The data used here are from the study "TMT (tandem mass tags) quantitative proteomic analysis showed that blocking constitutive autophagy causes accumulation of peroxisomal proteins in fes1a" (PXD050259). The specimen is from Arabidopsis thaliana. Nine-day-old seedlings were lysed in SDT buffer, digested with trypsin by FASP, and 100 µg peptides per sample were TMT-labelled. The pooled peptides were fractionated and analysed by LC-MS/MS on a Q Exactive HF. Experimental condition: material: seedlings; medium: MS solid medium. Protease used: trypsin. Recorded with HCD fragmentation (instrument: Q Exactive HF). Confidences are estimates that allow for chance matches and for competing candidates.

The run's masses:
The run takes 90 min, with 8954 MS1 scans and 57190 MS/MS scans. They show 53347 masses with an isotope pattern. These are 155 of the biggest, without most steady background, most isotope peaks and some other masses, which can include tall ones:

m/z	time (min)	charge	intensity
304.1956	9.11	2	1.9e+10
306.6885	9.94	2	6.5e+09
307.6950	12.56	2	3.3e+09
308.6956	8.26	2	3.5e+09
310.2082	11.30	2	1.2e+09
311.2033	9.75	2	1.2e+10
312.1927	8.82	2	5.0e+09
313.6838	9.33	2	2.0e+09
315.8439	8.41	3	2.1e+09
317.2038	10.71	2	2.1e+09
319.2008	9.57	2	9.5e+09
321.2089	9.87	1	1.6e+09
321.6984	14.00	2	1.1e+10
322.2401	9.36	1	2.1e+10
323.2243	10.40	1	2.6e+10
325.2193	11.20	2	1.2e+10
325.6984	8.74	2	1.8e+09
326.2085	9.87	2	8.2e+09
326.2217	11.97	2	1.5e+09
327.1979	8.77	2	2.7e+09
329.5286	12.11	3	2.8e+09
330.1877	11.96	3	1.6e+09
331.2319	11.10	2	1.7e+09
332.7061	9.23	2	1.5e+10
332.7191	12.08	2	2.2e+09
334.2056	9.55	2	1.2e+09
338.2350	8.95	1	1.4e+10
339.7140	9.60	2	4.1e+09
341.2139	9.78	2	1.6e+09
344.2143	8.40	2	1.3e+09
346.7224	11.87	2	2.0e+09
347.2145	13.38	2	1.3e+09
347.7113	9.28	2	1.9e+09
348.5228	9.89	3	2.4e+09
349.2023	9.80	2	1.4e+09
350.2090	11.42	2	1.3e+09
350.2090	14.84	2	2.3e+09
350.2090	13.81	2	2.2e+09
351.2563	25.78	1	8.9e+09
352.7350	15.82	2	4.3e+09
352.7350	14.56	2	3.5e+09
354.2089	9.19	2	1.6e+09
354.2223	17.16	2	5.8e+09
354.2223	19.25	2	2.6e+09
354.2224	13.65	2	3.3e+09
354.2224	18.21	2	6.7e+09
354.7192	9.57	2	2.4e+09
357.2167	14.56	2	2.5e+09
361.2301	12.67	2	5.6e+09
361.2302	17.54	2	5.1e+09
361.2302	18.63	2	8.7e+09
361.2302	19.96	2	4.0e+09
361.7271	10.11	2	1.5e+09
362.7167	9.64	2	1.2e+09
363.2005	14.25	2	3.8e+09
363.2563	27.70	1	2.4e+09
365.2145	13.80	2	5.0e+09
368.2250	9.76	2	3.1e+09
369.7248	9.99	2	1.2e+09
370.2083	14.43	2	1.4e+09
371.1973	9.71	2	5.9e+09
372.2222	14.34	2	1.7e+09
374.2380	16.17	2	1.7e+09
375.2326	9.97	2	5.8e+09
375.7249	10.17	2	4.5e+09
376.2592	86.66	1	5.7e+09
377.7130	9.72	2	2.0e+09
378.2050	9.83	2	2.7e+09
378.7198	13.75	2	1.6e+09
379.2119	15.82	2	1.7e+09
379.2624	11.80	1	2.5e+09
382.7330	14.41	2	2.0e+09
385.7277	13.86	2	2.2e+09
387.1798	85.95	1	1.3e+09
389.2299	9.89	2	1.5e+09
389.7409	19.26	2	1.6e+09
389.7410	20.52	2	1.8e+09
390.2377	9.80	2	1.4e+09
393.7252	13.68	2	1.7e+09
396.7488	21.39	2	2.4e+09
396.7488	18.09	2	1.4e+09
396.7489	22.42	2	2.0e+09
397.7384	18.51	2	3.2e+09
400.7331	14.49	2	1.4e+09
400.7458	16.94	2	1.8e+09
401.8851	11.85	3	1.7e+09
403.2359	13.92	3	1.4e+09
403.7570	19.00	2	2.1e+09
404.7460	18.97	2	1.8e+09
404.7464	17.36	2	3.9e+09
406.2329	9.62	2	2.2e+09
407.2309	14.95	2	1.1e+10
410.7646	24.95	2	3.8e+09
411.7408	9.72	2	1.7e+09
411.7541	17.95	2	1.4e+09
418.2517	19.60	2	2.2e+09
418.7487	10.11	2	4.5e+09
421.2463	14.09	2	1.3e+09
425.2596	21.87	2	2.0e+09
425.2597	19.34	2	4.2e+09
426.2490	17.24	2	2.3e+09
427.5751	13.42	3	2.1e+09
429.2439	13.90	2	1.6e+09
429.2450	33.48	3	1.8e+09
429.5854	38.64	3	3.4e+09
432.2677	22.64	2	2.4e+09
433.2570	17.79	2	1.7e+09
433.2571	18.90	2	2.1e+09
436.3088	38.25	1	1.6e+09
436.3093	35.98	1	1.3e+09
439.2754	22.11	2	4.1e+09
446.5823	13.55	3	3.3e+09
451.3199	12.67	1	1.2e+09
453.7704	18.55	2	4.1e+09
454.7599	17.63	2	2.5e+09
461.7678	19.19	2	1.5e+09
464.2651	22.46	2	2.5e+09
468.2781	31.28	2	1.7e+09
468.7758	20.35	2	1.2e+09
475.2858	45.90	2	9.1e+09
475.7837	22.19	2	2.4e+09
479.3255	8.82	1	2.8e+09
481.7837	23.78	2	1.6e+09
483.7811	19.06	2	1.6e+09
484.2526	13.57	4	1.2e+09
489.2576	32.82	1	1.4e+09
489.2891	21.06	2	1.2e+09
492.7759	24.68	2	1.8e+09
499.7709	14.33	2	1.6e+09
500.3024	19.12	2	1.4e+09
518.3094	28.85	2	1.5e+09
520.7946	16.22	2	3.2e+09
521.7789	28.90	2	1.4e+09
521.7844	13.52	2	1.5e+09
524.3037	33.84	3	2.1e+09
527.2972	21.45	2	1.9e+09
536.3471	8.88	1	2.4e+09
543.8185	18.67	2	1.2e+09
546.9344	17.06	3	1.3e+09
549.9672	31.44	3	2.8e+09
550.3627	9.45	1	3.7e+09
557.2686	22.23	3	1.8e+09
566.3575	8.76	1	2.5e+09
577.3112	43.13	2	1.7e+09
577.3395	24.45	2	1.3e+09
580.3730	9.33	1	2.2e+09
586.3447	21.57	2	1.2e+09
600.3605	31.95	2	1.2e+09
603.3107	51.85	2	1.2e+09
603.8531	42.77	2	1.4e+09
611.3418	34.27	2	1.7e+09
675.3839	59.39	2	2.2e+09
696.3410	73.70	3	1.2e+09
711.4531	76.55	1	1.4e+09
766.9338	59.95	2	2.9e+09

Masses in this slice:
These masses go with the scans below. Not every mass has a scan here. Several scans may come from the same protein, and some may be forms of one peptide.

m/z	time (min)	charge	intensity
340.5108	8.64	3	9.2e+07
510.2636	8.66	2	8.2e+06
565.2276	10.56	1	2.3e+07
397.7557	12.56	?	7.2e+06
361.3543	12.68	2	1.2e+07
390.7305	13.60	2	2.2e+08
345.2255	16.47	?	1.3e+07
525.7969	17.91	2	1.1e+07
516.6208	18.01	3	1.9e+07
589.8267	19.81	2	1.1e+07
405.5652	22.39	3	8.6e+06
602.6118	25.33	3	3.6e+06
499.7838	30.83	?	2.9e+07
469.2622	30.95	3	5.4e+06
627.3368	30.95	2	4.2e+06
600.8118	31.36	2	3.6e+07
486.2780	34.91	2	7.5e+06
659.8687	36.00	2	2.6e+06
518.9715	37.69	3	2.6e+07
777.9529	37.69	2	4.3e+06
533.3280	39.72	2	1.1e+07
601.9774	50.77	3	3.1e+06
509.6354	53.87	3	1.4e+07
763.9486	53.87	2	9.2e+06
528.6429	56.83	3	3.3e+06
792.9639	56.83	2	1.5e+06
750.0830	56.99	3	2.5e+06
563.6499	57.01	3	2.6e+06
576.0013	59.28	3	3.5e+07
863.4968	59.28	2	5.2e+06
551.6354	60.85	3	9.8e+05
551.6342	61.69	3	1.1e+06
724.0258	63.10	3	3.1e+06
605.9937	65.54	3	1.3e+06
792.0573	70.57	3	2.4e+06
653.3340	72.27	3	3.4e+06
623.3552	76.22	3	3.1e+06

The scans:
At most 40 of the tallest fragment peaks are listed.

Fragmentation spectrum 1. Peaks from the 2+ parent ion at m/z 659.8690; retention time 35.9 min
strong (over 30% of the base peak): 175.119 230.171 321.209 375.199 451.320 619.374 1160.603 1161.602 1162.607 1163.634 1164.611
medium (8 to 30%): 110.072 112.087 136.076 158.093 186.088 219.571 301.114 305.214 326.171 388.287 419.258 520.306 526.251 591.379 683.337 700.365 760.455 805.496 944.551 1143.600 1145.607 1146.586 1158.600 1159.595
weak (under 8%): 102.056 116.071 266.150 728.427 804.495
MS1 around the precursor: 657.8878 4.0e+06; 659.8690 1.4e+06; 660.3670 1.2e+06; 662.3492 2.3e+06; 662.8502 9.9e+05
Assignment: (tmtpro)-NTVPLDAER, almost certain
Assignments: y1 175.119; y3 375.199; y6 700.365; b1 419.258; b2 520.306; b3 619.374; y1-NH3 158.093; y6-NH3 683.337; a3 591.379; int(PLD) 326.171; int(PLDAE) 526.251; immonium E 102.056; immonium R-NH3 112.087; cleaved tag 305.214

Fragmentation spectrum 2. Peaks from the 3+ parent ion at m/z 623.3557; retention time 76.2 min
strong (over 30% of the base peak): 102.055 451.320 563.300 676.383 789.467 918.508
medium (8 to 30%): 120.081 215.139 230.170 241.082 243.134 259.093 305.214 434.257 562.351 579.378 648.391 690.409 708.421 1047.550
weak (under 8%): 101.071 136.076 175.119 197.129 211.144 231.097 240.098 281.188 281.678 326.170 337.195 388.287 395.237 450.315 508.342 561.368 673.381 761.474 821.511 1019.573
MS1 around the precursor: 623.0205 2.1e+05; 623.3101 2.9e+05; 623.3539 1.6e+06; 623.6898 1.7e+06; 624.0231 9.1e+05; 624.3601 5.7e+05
Assignment: (tmtpro)-EELIEEIEQK(tmtpro), almost certain
Assignments: y1 451.320; y2 579.378; y3 708.421; y4 821.511; b1 434.257; b2 563.300; b3 676.383; b4 789.467; b5 918.508; b6 1047.550; y2-H2O 561.368; y2-NH3 562.351; y2-NH3++ 281.678; y3-H2O 690.409; a3 648.391; a4 761.474; int(EL-CO) 215.139; int(EE-CO) 231.097; int(EE-H2O) 241.082; int(EL) 243.134; int(EE) 259.093; immonium Q 101.071; immonium E 102.055; cleaved tag 305.214

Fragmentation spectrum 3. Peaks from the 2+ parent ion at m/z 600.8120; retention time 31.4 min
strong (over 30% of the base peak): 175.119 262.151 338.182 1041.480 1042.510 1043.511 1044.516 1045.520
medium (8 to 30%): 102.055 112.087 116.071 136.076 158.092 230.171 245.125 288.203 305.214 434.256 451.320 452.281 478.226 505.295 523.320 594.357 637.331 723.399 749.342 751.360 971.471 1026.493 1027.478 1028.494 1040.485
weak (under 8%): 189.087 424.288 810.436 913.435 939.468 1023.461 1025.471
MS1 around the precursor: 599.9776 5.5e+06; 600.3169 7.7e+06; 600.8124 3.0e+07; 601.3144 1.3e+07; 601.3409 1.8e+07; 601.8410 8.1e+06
Assignment: (tmtpro)-FAAESESR, almost certain
Assignments: y1 175.119; y2 262.151; y4 478.226; y7 749.342; b1 452.281; b2 523.320; b3 594.357; b4 723.399; b5 810.436; b6 939.468; y1-NH3 158.092; y2-NH3 245.125; a1 424.288; immonium E 102.055; immonium R-NH3 112.087; cleaved tag 305.214

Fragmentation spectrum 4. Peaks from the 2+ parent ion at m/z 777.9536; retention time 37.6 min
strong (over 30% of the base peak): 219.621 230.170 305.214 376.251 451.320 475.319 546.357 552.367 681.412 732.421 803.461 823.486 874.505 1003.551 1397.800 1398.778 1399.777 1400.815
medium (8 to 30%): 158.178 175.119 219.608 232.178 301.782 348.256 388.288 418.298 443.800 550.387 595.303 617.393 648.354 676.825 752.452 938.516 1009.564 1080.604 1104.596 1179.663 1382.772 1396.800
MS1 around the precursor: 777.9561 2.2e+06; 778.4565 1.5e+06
Assignment: (tmtpro)-AVAADAAETK(tmtpro), almost certain
Assignments: y1 451.320; y2 552.367; y3 681.412; y4 752.452; y5 823.486; y6 938.516; y7 1009.564; y8 1080.604; y9 1179.663; b1 376.251; b2 475.319; b3 546.357; b4 617.393; b5 732.421; b6 803.461; b7 874.505; b8 1003.551; b9 1104.596; a1 348.256; cleaved tag 305.214

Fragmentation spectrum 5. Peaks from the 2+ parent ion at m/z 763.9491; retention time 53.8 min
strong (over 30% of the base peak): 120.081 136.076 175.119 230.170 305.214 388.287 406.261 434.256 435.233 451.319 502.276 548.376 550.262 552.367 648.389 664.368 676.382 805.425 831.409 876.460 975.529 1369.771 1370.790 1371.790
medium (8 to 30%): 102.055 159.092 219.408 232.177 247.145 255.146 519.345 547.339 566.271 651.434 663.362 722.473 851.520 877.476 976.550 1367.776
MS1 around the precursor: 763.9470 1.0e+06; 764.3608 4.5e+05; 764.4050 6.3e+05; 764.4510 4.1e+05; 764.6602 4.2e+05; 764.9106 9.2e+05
Assignment: (tmtpro)-ELEEAVTK(tmtpro), almost certain
Assignments: y1 451.319; y2 552.367; y3 651.434; y4 722.473; y5 851.520; b1 434.256; b2 547.339; b3 676.382; b4 805.425; b5 876.460; b6 975.529; a1 406.261; a2 519.345; a3 648.389; immonium E 102.055; cleaved tag 305.214

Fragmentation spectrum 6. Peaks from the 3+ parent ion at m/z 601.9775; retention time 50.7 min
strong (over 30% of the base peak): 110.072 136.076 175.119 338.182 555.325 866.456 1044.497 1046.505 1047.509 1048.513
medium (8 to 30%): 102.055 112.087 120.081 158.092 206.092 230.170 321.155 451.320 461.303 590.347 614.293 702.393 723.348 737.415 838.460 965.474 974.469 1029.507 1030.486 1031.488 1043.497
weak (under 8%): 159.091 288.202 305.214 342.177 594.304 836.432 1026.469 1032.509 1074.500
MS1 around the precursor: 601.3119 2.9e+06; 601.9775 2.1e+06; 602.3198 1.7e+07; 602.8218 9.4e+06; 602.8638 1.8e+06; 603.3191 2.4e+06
Assignment: (tmtpro)-SSDEIEHFPVPSR, almost certain
Assignments: y1 175.119; y5 555.325; y6 702.393; b3 594.304; b4 723.348; b5 836.432; b6 965.474; y1-NH3 158.092; y3-NH3 342.177; immonium E 102.055; immonium H 110.072; immonium R-NH3 112.087; immonium F 120.081; cleaved tag 305.214

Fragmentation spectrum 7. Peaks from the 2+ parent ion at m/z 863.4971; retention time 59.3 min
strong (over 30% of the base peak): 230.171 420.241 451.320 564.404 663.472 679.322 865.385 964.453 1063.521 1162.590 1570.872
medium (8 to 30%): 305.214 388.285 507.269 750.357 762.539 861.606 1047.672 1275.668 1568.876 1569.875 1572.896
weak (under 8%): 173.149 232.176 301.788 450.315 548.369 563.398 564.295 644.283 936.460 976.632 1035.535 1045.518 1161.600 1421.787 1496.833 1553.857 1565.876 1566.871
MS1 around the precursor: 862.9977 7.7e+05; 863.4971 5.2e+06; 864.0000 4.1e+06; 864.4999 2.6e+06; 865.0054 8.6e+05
Assignment: (tmtpro)-DSGDADVVVLK(tmtpro), almost certain
Assignments: y1 451.320; y2 564.404; y3 663.472; y4 762.539; y5 861.606; y6 976.632; y7 1047.672; b1 420.241; b2 507.269; b3 564.295; b4 679.322; b5 750.357; b6 865.385; b7 964.453; b8 1063.521; b9 1162.590; b10 1275.668; b8-H2O 1045.518; a7 936.460; cleaved tag 305.214

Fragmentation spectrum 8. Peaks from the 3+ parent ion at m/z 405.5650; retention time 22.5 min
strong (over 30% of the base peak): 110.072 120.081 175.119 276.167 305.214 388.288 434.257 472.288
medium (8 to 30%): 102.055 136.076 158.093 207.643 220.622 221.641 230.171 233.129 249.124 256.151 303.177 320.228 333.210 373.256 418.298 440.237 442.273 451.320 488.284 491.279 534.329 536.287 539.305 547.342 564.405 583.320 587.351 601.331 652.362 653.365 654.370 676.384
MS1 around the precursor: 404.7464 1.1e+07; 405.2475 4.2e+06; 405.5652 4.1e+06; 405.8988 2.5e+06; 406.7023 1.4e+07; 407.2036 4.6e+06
Assignment: (tmtpro)-ELEVHQR, highly likely
Assignments: y1 175.119; y2 303.177; y3 440.237; y3++ 220.622; y4 539.305; b1 434.257; b2 547.342; b3 676.384; y1-NH3 158.093; immonium E 102.055; immonium H 110.072; cleaved tag 305.214

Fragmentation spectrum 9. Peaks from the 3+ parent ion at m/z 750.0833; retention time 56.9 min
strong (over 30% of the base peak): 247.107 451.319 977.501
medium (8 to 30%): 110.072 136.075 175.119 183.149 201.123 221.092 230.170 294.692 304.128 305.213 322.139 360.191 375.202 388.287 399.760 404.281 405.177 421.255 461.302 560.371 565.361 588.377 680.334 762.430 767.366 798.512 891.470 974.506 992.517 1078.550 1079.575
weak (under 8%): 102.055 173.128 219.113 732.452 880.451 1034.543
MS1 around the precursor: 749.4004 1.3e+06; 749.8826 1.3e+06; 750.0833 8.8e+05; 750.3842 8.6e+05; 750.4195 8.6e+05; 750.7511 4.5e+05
Assignment: (tmtpro)-VGVSDETLESEPLHK(tmtpro), almost certain
Assignments: y1 451.319; y2 588.377; y2++ 294.692; y4 798.512; y4++ 399.760; b1 404.281; b2 461.302; b3 560.371; b5 762.430; b6 891.470; b7 992.517; b7-H2O 974.506; immonium E 102.055; immonium H 110.072; cleaved tag 305.213

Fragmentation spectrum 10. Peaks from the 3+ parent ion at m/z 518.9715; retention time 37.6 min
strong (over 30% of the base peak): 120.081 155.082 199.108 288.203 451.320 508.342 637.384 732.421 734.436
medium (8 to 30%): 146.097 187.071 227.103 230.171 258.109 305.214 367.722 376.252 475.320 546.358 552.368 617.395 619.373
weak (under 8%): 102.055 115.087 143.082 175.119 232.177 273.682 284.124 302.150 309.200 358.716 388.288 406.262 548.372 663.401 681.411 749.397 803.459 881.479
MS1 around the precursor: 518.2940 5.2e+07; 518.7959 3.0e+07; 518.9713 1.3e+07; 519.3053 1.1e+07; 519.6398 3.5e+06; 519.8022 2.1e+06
The same neutral mass as scan 4, at another charge and at about the same time. Recurring here: scan 4's b2, b3, b4, b5, b6, y1, y2 and y3.
Assignment: (tmtpro)-AVAADAAETK(tmtpro), almost certain
Assignments: y1 451.320; y2 552.368; y3 681.411; b1 376.252; b2 475.320; b3 546.358; b4 617.395; b5 732.421; b6 803.459; y3-H2O 663.401; y4-H2O 734.436; y4-H2O++ 367.722; int(AAD) 258.109; immonium E 102.055; cleaved tag 305.214

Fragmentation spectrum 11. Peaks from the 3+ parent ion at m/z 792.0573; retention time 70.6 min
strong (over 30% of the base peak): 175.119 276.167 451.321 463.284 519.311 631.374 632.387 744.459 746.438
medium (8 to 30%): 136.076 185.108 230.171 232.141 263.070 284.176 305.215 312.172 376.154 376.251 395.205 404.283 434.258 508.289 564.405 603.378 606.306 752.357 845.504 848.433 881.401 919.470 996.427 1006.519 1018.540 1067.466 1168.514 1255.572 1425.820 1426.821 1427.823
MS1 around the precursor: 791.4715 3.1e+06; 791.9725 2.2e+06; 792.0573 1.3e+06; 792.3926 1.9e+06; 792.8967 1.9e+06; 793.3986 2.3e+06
Assignment: (tmtpro)-ASPALM(ox)DLSTADEEDLYGR, highly likely
Assignments: y1 175.119; y2 232.141; y3 395.205; y4 508.289; y6 752.357; y7 881.401; y8 996.427; y9 1067.466; y10 1168.514; b1 376.251; b2 463.284; b4 631.374; b5 744.459; b7 1006.519; a4 603.378; int(LM(ox)D) 376.154; immonium Y 136.076; cleaved tag 305.215

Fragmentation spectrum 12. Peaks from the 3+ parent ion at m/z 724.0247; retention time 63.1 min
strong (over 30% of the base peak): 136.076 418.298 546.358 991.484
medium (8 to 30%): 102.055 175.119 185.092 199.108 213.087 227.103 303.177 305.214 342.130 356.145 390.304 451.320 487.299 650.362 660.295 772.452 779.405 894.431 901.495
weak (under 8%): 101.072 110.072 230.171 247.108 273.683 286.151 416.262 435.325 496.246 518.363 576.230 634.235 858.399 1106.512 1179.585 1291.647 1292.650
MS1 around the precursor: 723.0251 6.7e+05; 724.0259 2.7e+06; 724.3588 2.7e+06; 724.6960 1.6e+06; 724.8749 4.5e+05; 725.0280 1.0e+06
Assignment: (tmtpro)-IQPEEYDPDEYAIQR, almost certain
Assignments: y1 175.119; y2 303.177; y3 416.262; y4 487.299; y5 650.362; y6 779.405; y7 894.431; y8 991.484; y8++ 496.246; y9 1106.512; b1 418.298; b2 546.358; b4 772.452; b5 901.495; b7 1179.585; y2-NH3 286.151; a1 390.304; a2 518.363; int(DP-CO) 185.092; int(PE-CO) 199.108; int(DP) 213.087; int(PE) 227.103; int(PDE) 342.130; int(PEE) 356.145; int(PDEYA) 576.230; int(PEEYD) 634.235; immonium Q 101.072; immonium E 102.055; immonium Y 136.076; cleaved tag 305.214

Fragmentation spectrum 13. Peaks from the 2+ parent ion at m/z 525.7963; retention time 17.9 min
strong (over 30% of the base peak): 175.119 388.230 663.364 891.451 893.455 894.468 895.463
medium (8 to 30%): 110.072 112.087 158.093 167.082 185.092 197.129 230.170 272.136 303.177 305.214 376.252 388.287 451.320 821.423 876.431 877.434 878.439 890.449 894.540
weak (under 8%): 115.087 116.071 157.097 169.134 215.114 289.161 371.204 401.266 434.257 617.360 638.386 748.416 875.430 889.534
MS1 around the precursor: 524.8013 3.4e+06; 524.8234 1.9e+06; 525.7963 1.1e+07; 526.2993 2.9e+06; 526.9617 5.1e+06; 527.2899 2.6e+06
Assignment: (tmtpro)-AATDVGGR, almost certain
Assignments: y1 175.119; y3 289.161; y4 388.230; b1 376.252; b4 663.364; y1-NH3 158.093; y2-NH3 215.114; y3-NH3 272.136; y4-NH3 371.204; immonium R-NH3 112.087; cleaved tag 305.214

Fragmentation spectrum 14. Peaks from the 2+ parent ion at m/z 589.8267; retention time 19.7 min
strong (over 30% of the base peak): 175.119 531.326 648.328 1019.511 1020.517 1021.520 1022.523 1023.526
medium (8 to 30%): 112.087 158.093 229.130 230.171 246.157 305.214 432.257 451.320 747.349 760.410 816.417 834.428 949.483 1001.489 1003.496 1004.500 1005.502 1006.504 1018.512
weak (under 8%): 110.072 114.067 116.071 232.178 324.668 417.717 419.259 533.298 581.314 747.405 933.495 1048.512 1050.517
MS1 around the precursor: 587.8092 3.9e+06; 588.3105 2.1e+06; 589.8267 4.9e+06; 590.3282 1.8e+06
Assignment: (tmtpro)-NNDVSVAR, almost certain
Assignments: y1 175.119; y2 246.157; y4 432.257; y5 531.326; b1 419.259; b2 533.298; b3 648.328; b4 747.405; b5 834.428; b6 933.495; y1-NH3 158.093; y2-NH3 229.130; b5-H2O 816.417; p-NH3++ 581.314; immonium R-NH3 112.087; cleaved tag 305.214

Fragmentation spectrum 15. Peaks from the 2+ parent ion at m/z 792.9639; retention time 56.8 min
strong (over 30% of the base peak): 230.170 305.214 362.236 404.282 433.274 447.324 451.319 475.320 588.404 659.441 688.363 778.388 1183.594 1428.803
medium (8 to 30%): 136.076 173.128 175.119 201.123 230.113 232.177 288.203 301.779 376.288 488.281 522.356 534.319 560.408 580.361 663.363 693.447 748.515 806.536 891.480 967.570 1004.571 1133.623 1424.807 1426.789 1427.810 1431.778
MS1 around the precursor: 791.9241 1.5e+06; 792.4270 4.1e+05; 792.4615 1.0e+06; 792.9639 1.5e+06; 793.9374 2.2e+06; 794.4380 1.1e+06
Assignment: (tmtpro)-QTEDLLEK(tmtpro) isolated at M+1, almost certain
Assignments: y1 451.319; y2 580.361; y3 693.447; y4 806.536; b1 433.274; b2 534.319; b3 663.363; b4 778.388; b5 891.480; b6 1004.571; b7 1133.623; cleaved tag 305.214

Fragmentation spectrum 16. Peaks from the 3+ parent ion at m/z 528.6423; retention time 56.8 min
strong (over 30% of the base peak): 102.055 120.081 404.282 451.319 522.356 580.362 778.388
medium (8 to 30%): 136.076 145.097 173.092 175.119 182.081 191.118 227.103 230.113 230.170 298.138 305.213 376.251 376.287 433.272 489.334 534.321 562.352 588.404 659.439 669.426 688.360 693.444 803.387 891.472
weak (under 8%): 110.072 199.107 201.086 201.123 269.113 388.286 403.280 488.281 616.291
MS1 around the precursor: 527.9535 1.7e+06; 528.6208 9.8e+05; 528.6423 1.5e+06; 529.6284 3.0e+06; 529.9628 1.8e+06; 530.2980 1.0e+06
Assignment: (tmtpro)-QTEDLLEK(tmtpro), highly likely
Assignments: y1 451.319; y2 580.362; y3 693.444; b1 433.272; b2 534.321; b4 778.388; b5 891.472; y2-H2O 562.352; immonium E 102.055; cleaved tag 305.213

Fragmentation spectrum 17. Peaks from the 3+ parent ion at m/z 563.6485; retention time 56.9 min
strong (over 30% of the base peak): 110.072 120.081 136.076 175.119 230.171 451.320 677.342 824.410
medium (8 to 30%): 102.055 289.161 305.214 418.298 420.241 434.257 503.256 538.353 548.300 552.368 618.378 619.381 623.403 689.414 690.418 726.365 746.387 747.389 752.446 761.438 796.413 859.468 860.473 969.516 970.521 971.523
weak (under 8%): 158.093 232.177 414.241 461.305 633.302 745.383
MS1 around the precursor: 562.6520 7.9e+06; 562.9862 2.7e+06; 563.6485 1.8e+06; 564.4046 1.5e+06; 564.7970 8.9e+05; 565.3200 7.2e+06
Assignment: (tmtpro)-DQEFIEATK(tmtpro), almost certain
Assignments: y1 451.320; y2 552.368; y3 623.403; y4 752.446; b1 420.241; b2 548.300; b3 677.342; b4 824.410; a4 796.413; immonium E 102.055; immonium F 120.081; cleaved tag 305.214

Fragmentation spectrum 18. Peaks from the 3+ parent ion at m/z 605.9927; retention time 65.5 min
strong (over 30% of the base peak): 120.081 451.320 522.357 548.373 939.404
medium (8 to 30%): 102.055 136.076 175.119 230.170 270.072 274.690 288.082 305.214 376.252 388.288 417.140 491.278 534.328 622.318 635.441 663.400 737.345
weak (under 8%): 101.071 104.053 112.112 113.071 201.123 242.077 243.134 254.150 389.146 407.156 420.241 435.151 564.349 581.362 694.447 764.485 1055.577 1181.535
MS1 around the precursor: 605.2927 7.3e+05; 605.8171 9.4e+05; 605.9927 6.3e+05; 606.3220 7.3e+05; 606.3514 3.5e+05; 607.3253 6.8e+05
Assignment: (tmtpro)-ADMDSDLELAK(tmtpro), almost certain
Assignments: y1 451.320; y2 522.357; y3 635.441; y4 764.485; b1 376.252; b2 491.278; b3 622.318; b4 737.345; b6 939.404; b8 1181.535; immonium E 102.055; immonium M 104.053; cleaved tag 305.214

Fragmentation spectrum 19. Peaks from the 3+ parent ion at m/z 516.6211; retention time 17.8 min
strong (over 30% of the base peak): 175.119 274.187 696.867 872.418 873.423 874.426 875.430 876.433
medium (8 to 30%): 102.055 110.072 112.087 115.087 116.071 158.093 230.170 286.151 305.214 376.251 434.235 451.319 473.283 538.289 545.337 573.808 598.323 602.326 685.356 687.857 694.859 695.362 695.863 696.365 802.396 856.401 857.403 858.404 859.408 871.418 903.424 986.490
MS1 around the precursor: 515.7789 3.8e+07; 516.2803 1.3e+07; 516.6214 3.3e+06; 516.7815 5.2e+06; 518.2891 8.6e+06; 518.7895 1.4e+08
Assignment: (tmtpro)-TRPSAEEAVQR, almost certain
Assignments: y1 175.119; y4 473.283; y5 602.326; y9 986.490; b7++ 538.289; b8++ 573.808; y1-NH3 158.093; y2-NH3 286.151; y8-NH3 872.418; b2-NH3 545.337; immonium E 102.055; immonium R-NH3 112.087; cleaved tag 305.214; y8-NH3 isotope 873.423

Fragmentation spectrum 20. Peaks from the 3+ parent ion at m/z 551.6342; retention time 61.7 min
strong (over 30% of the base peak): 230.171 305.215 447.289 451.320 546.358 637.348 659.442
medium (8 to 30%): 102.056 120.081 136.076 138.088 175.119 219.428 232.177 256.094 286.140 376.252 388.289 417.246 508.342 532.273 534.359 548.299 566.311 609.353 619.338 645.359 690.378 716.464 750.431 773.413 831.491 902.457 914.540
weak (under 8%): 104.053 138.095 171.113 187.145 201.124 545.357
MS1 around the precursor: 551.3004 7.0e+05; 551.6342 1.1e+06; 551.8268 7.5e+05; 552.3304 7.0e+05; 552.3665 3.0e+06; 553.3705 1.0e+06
Assignment: (tmtpro)-SSSALEQLDIER isolated at M+1, almost certain
Assignments: y1 175.119; y3 417.246; y4 532.273; y5 645.359; y6 773.413; y7 902.457; b3 566.311; b4 637.348; b5 750.431; b3-H2O 548.299; b4-H2O 619.338; a4 609.353; immonium E 102.056; cleaved tag 305.215

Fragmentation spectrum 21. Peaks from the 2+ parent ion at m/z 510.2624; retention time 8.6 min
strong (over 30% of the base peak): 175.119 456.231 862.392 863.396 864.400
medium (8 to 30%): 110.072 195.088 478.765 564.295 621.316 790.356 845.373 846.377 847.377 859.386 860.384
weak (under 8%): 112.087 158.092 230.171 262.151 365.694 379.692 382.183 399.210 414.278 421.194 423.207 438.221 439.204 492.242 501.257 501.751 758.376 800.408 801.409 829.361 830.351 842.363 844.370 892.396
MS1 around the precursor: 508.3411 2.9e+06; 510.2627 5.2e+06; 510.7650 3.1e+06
Assignment: (tmtpro)-GSDGHSR, highly likely
Assignments: y1 175.119; y2 262.151; y3 399.210; y4 456.231; b3 564.295; b4 621.316; b5 758.376; b5++ 379.692; b6++ 423.207; y1-NH3 158.092; y3-NH3 382.183; y4-H2O 438.221; y4-NH3 439.204; p-H2O++ 501.257; p-NH3++ 501.751; int(GH) 195.088; immonium H 110.072; immonium R-NH3 112.087

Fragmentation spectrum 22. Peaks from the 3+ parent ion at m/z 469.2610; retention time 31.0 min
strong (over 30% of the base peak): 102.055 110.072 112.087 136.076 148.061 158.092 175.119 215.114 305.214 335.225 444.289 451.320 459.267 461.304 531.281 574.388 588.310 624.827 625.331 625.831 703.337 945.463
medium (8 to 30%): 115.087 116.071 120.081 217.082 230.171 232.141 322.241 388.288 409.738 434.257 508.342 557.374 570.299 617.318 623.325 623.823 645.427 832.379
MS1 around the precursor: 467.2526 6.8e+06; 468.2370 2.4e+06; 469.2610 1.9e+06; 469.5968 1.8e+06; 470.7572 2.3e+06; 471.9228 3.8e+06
Assignment: (tmtpro)-RLEDEGGLGR, almost certain
Assignments: y1 175.119; y2 232.141; y5 459.267; y6 588.310; y7 703.337; y8 832.379; y9 945.463; b4++ 409.738; b7++ 531.281; y1-NH3 158.092; y2-NH3 215.114; y6-H2O 570.299; b2-NH3 557.374; immonium E 102.055; immonium R-NH3 112.087; cleaved tag 305.214

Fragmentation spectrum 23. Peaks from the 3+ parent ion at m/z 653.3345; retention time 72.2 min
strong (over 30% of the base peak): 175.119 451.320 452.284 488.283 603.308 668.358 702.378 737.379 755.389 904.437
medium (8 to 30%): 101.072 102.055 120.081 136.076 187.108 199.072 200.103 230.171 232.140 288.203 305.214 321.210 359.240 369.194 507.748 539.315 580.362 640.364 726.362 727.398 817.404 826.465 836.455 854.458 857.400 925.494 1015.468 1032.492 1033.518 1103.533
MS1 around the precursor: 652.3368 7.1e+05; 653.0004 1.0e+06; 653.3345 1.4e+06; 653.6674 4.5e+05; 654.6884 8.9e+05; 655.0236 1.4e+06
Assignment: (tmtpro)-FSESVAQSDVDEALR isolated at M+1, almost certain
Assignments: y1 175.119; y2 288.203; y3 359.240; y4 488.283; y5 603.308; y6 702.378; y7 817.404; y8 904.437; y9 1032.492; y10 1103.533; b1 452.284; b2 539.315; b3 668.358; b4 755.389; b5 854.458; b6 925.494; y9-NH3 1015.468; y9-H2O++ 507.748; b4-H2O 737.379; b5-H2O 836.455; a3 640.364; a4 727.398; a5 826.465; int(SV) 187.108; int(AQ) 200.103; immonium Q 101.072; immonium E 102.055; immonium F 120.081; cleaved tag 305.214

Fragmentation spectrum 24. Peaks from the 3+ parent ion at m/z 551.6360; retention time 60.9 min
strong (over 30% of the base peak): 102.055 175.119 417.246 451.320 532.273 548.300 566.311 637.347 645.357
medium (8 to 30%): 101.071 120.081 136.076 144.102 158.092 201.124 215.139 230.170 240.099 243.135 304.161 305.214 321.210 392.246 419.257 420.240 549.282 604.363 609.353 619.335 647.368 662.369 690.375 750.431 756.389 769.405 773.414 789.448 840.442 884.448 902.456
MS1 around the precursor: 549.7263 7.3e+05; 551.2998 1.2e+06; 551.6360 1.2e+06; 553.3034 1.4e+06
Assignment: (tmtpro)-SSSALEQLDIER isolated at M+1, almost certain
Assignments: y1 175.119; y2 304.161; y3 417.246; y4 532.273; y5 645.357; y6 773.414; y7 902.456; b1 392.246; b3 566.311; b4 637.347; b5 750.431; y1-NH3 158.092; y6-NH3 756.389; y7-H2O 884.448; b3-H2O 548.300; b4-H2O 619.335; a4 609.353; int(LE-CO) 215.139; int(LE) 243.135; immonium Q 101.071; immonium E 102.055; cleaved tag 305.214

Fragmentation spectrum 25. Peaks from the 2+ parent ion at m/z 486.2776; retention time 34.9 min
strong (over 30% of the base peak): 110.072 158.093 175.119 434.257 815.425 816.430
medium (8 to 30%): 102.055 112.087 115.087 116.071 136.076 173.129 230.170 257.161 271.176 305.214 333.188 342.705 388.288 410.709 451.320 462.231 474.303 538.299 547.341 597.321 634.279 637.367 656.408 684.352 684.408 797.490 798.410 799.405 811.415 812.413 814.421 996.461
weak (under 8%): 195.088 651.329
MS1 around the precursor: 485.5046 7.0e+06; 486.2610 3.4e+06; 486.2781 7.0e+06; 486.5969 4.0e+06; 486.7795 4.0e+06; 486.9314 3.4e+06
Assignment: no reliable match

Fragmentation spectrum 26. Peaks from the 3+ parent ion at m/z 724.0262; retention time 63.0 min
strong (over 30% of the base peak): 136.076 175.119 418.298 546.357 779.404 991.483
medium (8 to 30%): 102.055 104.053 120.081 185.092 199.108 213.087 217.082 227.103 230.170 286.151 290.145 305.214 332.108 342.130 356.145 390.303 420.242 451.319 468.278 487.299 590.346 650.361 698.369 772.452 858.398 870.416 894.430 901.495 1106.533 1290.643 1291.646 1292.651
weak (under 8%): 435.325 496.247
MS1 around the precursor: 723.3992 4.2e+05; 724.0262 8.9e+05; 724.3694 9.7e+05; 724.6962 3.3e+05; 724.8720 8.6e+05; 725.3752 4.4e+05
The same precursor as scan 12 and at about the same time. Recurring here: scan 12's b5, y1, y4, y5, y6, y7, y8 and y8++.
Assignment: (tmtpro)-IQPEEYDPDEYAIQR, almost certain
Assignments: y1 175.119; y4 487.299; y5 650.361; y6 779.404; y7 894.430; y8 991.483; y8++ 496.247; b1 418.298; b2 546.357; b4 772.452; b5 901.495; y2-NH3 286.151; a1 390.303; int(DP-CO) 185.092; int(PE-CO) 199.108; int(DP) 213.087; int(PE) 227.103; int(PDE) 342.130; int(PEE) 356.145; immonium E 102.055; immonium Y 136.076; cleaved tag 305.214

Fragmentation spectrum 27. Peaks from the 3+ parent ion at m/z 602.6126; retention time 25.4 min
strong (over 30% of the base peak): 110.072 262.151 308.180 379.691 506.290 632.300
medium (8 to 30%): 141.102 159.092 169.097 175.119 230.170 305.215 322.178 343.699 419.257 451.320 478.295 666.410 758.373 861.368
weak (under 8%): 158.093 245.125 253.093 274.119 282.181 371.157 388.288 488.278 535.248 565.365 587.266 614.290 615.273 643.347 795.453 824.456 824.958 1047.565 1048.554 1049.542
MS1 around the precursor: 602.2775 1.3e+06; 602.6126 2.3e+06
Assignment: (tmtpro)-NSHDWNDPSADSR isolated at M+1, almost certain
Assignments: y1 175.119; y2 262.151; y5 535.248; y6 632.300; y8 861.368; b1 419.257; b2 506.290; b3 643.347; b3++ 322.178; b4 758.373; b4++ 379.691; b7++ 587.266; y1-NH3 158.093; y2-NH3 245.125; y6-H2O 614.290; y6-NH3 615.273; b2-H2O 488.278; a2 478.295; int(HD) 253.093; int(DPSA) 371.157; immonium H 110.072; immonium W 159.092; cleaved tag 305.215

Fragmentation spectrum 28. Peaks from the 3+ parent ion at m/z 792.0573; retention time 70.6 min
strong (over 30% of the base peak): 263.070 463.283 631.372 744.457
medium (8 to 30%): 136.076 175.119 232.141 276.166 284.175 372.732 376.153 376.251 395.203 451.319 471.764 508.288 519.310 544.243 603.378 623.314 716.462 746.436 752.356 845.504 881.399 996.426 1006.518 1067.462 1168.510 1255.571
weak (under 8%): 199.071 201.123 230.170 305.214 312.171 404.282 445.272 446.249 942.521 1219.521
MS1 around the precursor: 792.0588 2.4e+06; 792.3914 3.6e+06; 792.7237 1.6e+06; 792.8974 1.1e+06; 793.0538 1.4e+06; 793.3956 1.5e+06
The same precursor as scan 11 and at about the same time. Shared peaks include scan 11's y2, y3, y4, y6, y7, y8, y9 and y10.
Assignment: (tmtpro)-ASPALM(ox)DLSTADEEDLYGR, highly likely
Assignments: y1 175.119; y2 232.141; y3 395.203; y4 508.288; y5 623.314; y6 752.356; y7 881.399; y8 996.426; y9 1067.462; y10 1168.510; b1 376.251; b2 463.283; b4 631.372; b5 744.457; b7 1006.518; b2-H2O 445.272; b7-CH4SO 942.521; a4 603.378; a5 716.462; int(LS) 201.123; int(M(ox)D) 263.070; int(LM(ox)D) 376.153; int(PALM(ox)D) 544.243; immonium Y 136.076; cleaved tag 305.214

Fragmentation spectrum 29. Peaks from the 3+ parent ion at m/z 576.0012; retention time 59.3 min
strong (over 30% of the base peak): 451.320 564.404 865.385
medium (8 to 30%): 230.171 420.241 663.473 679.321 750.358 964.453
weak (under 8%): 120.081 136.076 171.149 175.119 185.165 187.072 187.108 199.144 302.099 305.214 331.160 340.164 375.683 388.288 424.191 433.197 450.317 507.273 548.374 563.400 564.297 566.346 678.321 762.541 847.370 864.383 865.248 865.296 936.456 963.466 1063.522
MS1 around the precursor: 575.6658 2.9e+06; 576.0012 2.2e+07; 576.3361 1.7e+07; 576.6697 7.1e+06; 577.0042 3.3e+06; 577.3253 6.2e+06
The same neutral mass as scan 7, in a different charge state and at about the same time. The peaks in common include that scan's b5, b6, b7, b8, y1, y2, y3 and y4.
Assignment: (tmtpro)-DSGDADVVVLK(tmtpro), almost certain
Assignments: y1 451.320; y2 564.404; y3 663.473; y4 762.541; b1 420.241; b2 507.273; b3 564.297; b4 679.321; b5 750.358; b6 865.385; b7 964.453; b8 1063.522; b6-H2O 847.370; a7 936.456; int(VV-CO) 171.149; int(DA) 187.072; int(VV) 199.144; int(DAD) 302.099; cleaved tag 305.214

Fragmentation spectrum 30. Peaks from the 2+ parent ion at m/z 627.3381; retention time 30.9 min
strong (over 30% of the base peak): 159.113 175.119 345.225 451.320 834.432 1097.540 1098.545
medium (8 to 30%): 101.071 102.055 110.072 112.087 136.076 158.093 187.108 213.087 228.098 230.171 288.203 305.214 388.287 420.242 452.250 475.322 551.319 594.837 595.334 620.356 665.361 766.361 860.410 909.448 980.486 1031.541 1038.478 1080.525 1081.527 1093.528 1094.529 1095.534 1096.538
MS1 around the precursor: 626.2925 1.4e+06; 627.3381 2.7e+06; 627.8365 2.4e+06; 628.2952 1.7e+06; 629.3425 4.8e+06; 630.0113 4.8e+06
Assignment: (tmtpro)-DSLSSDAVR, almost certain
Assignments: y1 175.119; y3 345.225; y8 834.432; b1 420.242; b3 620.356; b6 909.448; b7 980.486; y1-NH3 158.093; immonium R-NH3 112.087; cleaved tag 305.214

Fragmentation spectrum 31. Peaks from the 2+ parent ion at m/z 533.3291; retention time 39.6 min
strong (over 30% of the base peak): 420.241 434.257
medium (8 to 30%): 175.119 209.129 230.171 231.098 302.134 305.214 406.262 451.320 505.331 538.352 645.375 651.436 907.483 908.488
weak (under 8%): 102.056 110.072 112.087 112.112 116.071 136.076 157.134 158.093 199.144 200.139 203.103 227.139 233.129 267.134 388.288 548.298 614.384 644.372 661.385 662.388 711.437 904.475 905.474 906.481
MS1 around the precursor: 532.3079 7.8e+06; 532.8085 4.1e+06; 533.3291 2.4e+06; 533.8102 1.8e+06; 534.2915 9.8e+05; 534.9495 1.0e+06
Assignment: TEAILSK(tmtpro), almost certain
Assignments: y1 451.320; y2 538.352; y3 651.436; b2 231.098; b3 302.134; a2 203.103; immonium E 102.056; cleaved tag 305.214

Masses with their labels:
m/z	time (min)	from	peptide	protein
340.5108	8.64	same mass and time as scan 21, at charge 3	(tmtpro)-GSDGHSR	CFBP1
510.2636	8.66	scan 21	(tmtpro)-GSDGHSR	CFBP1
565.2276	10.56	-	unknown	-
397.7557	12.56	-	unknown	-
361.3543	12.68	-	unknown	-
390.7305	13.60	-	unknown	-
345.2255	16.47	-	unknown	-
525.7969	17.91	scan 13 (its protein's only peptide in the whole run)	(tmtpro)-AATDVGGR	ABC1K1 (rests on one peptide)
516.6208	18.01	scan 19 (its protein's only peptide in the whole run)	(tmtpro)-TRPSAEEAVQR	RBP47B' (rests on one peptide)
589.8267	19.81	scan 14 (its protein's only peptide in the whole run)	(tmtpro)-NNDVSVAR	EXA1 (rests on one peptide)
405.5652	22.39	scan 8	(tmtpro)-ELEVHQR	-
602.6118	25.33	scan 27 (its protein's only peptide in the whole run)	(tmtpro)-NSHDWNDPSADSR isolated at M+1	EXA1 (rests on one peptide)
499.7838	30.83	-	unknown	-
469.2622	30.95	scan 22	(tmtpro)-RLEDEGGLGR	VIP2
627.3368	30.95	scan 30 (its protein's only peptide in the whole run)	(tmtpro)-DSLSSDAVR	NOT10 (rests on one peptide)
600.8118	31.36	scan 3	(tmtpro)-FAAESESR	At1g32160/F3C3_6 (Q9FVR1)
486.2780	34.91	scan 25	unknown	-
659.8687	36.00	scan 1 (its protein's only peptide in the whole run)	(tmtpro)-NTVPLDAER	EXO70F1 (rests on one peptide)
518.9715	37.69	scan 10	(tmtpro)-AVAADAAETK(tmtpro)	CFBP1
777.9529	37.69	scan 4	(tmtpro)-AVAADAAETK(tmtpro)	CFBP1
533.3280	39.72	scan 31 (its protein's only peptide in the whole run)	TEAILSK(tmtpro)	CYSD2 (rests on one peptide)
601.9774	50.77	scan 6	(tmtpro)-SSDEIEHFPVPSR	VIP2
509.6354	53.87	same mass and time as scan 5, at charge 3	(tmtpro)-ELEEAVTK(tmtpro)	PNSB4
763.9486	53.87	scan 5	(tmtpro)-ELEEAVTK(tmtpro)	PNSB4
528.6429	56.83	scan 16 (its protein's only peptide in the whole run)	(tmtpro)-QTEDLLEK(tmtpro)	TH2 (rests on one peptide)
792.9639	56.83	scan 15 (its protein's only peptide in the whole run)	(tmtpro)-QTEDLLEK(tmtpro) isolated at M+1	TH2 (rests on one peptide)
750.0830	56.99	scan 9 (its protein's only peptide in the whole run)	(tmtpro)-VGVSDETLESEPLHK(tmtpro)	RAF20 (rests on one peptide)
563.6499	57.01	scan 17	(tmtpro)-DQEFIEATK(tmtpro)	APA1
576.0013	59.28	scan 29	(tmtpro)-DSGDADVVVLK(tmtpro)	APA1
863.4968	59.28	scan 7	(tmtpro)-DSGDADVVVLK(tmtpro)	APA1
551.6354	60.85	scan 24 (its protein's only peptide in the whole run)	(tmtpro)-SSSALEQLDIER isolated at M+1	ABC1K1 (rests on one peptide)
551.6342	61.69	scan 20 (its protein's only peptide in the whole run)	(tmtpro)-SSSALEQLDIER isolated at M+1	ABC1K1 (rests on one peptide)
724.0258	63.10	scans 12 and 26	(tmtpro)-IQPEEYDPDEYAIQR	At1g32160/F3C3_6 (Q9FVR1)
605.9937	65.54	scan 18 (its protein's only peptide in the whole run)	(tmtpro)-ADMDSDLELAK(tmtpro)	MCM7 (rests on one peptide)
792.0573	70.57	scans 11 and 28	(tmtpro)-ASPALM(ox)DLSTADEEDLYGR	RPT3
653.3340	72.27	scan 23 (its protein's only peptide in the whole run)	(tmtpro)-FSESVAQSDVDEALR isolated at M+1	MCM7 (rests on one peptide)
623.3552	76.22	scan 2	(tmtpro)-EELIEEIEQK(tmtpro)	PNSB4

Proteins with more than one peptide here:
- Scans 2 and 5: 2 peptides of Photosynthetic NDH subunit of subcomplex B 4, chloroplastic (PNSB4, Q8RXS1). These scans cover residues 153-162 and 168-175 of its 175 residues.
- Scans 3, 12 and 26: 2 peptides of At1g32160/F3C3_6 (At1g32160, Q9FVR1). These scans cover residues 113-120 and 289-303 of its 406 residues.
- Scans 4, 10 and 21: 2 peptides of Fructose-1,6-bisphosphatase 1, chloroplastic (CFBP1, P25851). These scans cover residues 60-69 and 380-386 of its 417 residues.
- Scans 6 and 22: 2 peptides of Protein PAF1 homolog (VIP2, F4HQA1). These scans cover residues 512-524 and 557-566 of its 589 residues.
- Scans 7, 17 and 29: 2 peptides of Aspartic proteinase A1 (APA1, O65390). These scans cover residues 65-75 and 167-175 of its 506 residues.
- Scans 13, 20 and 24: 2 peptides of Protein ACTIVITY OF BC1 COMPLEX KINASE 1, chloroplastic (ABC1K1, Q8RWG1). These scans cover residues 62-69 and 93-104 of its 682 residues.
- Scans 14 and 27: 2 peptides of Protein ESSENTIAL FOR POTEXVIRUS ACCUMULATION 1 (EXA1, Q9FMM3). These scans cover residues 468-480 and 1094-1101 of its 1714 residues.
- Scans 18 and 23: 2 peptides of DNA replication licensing factor MCM7 (MCM7, P43299). These scans cover residues 520-530 and 617-631 of its 716 residues.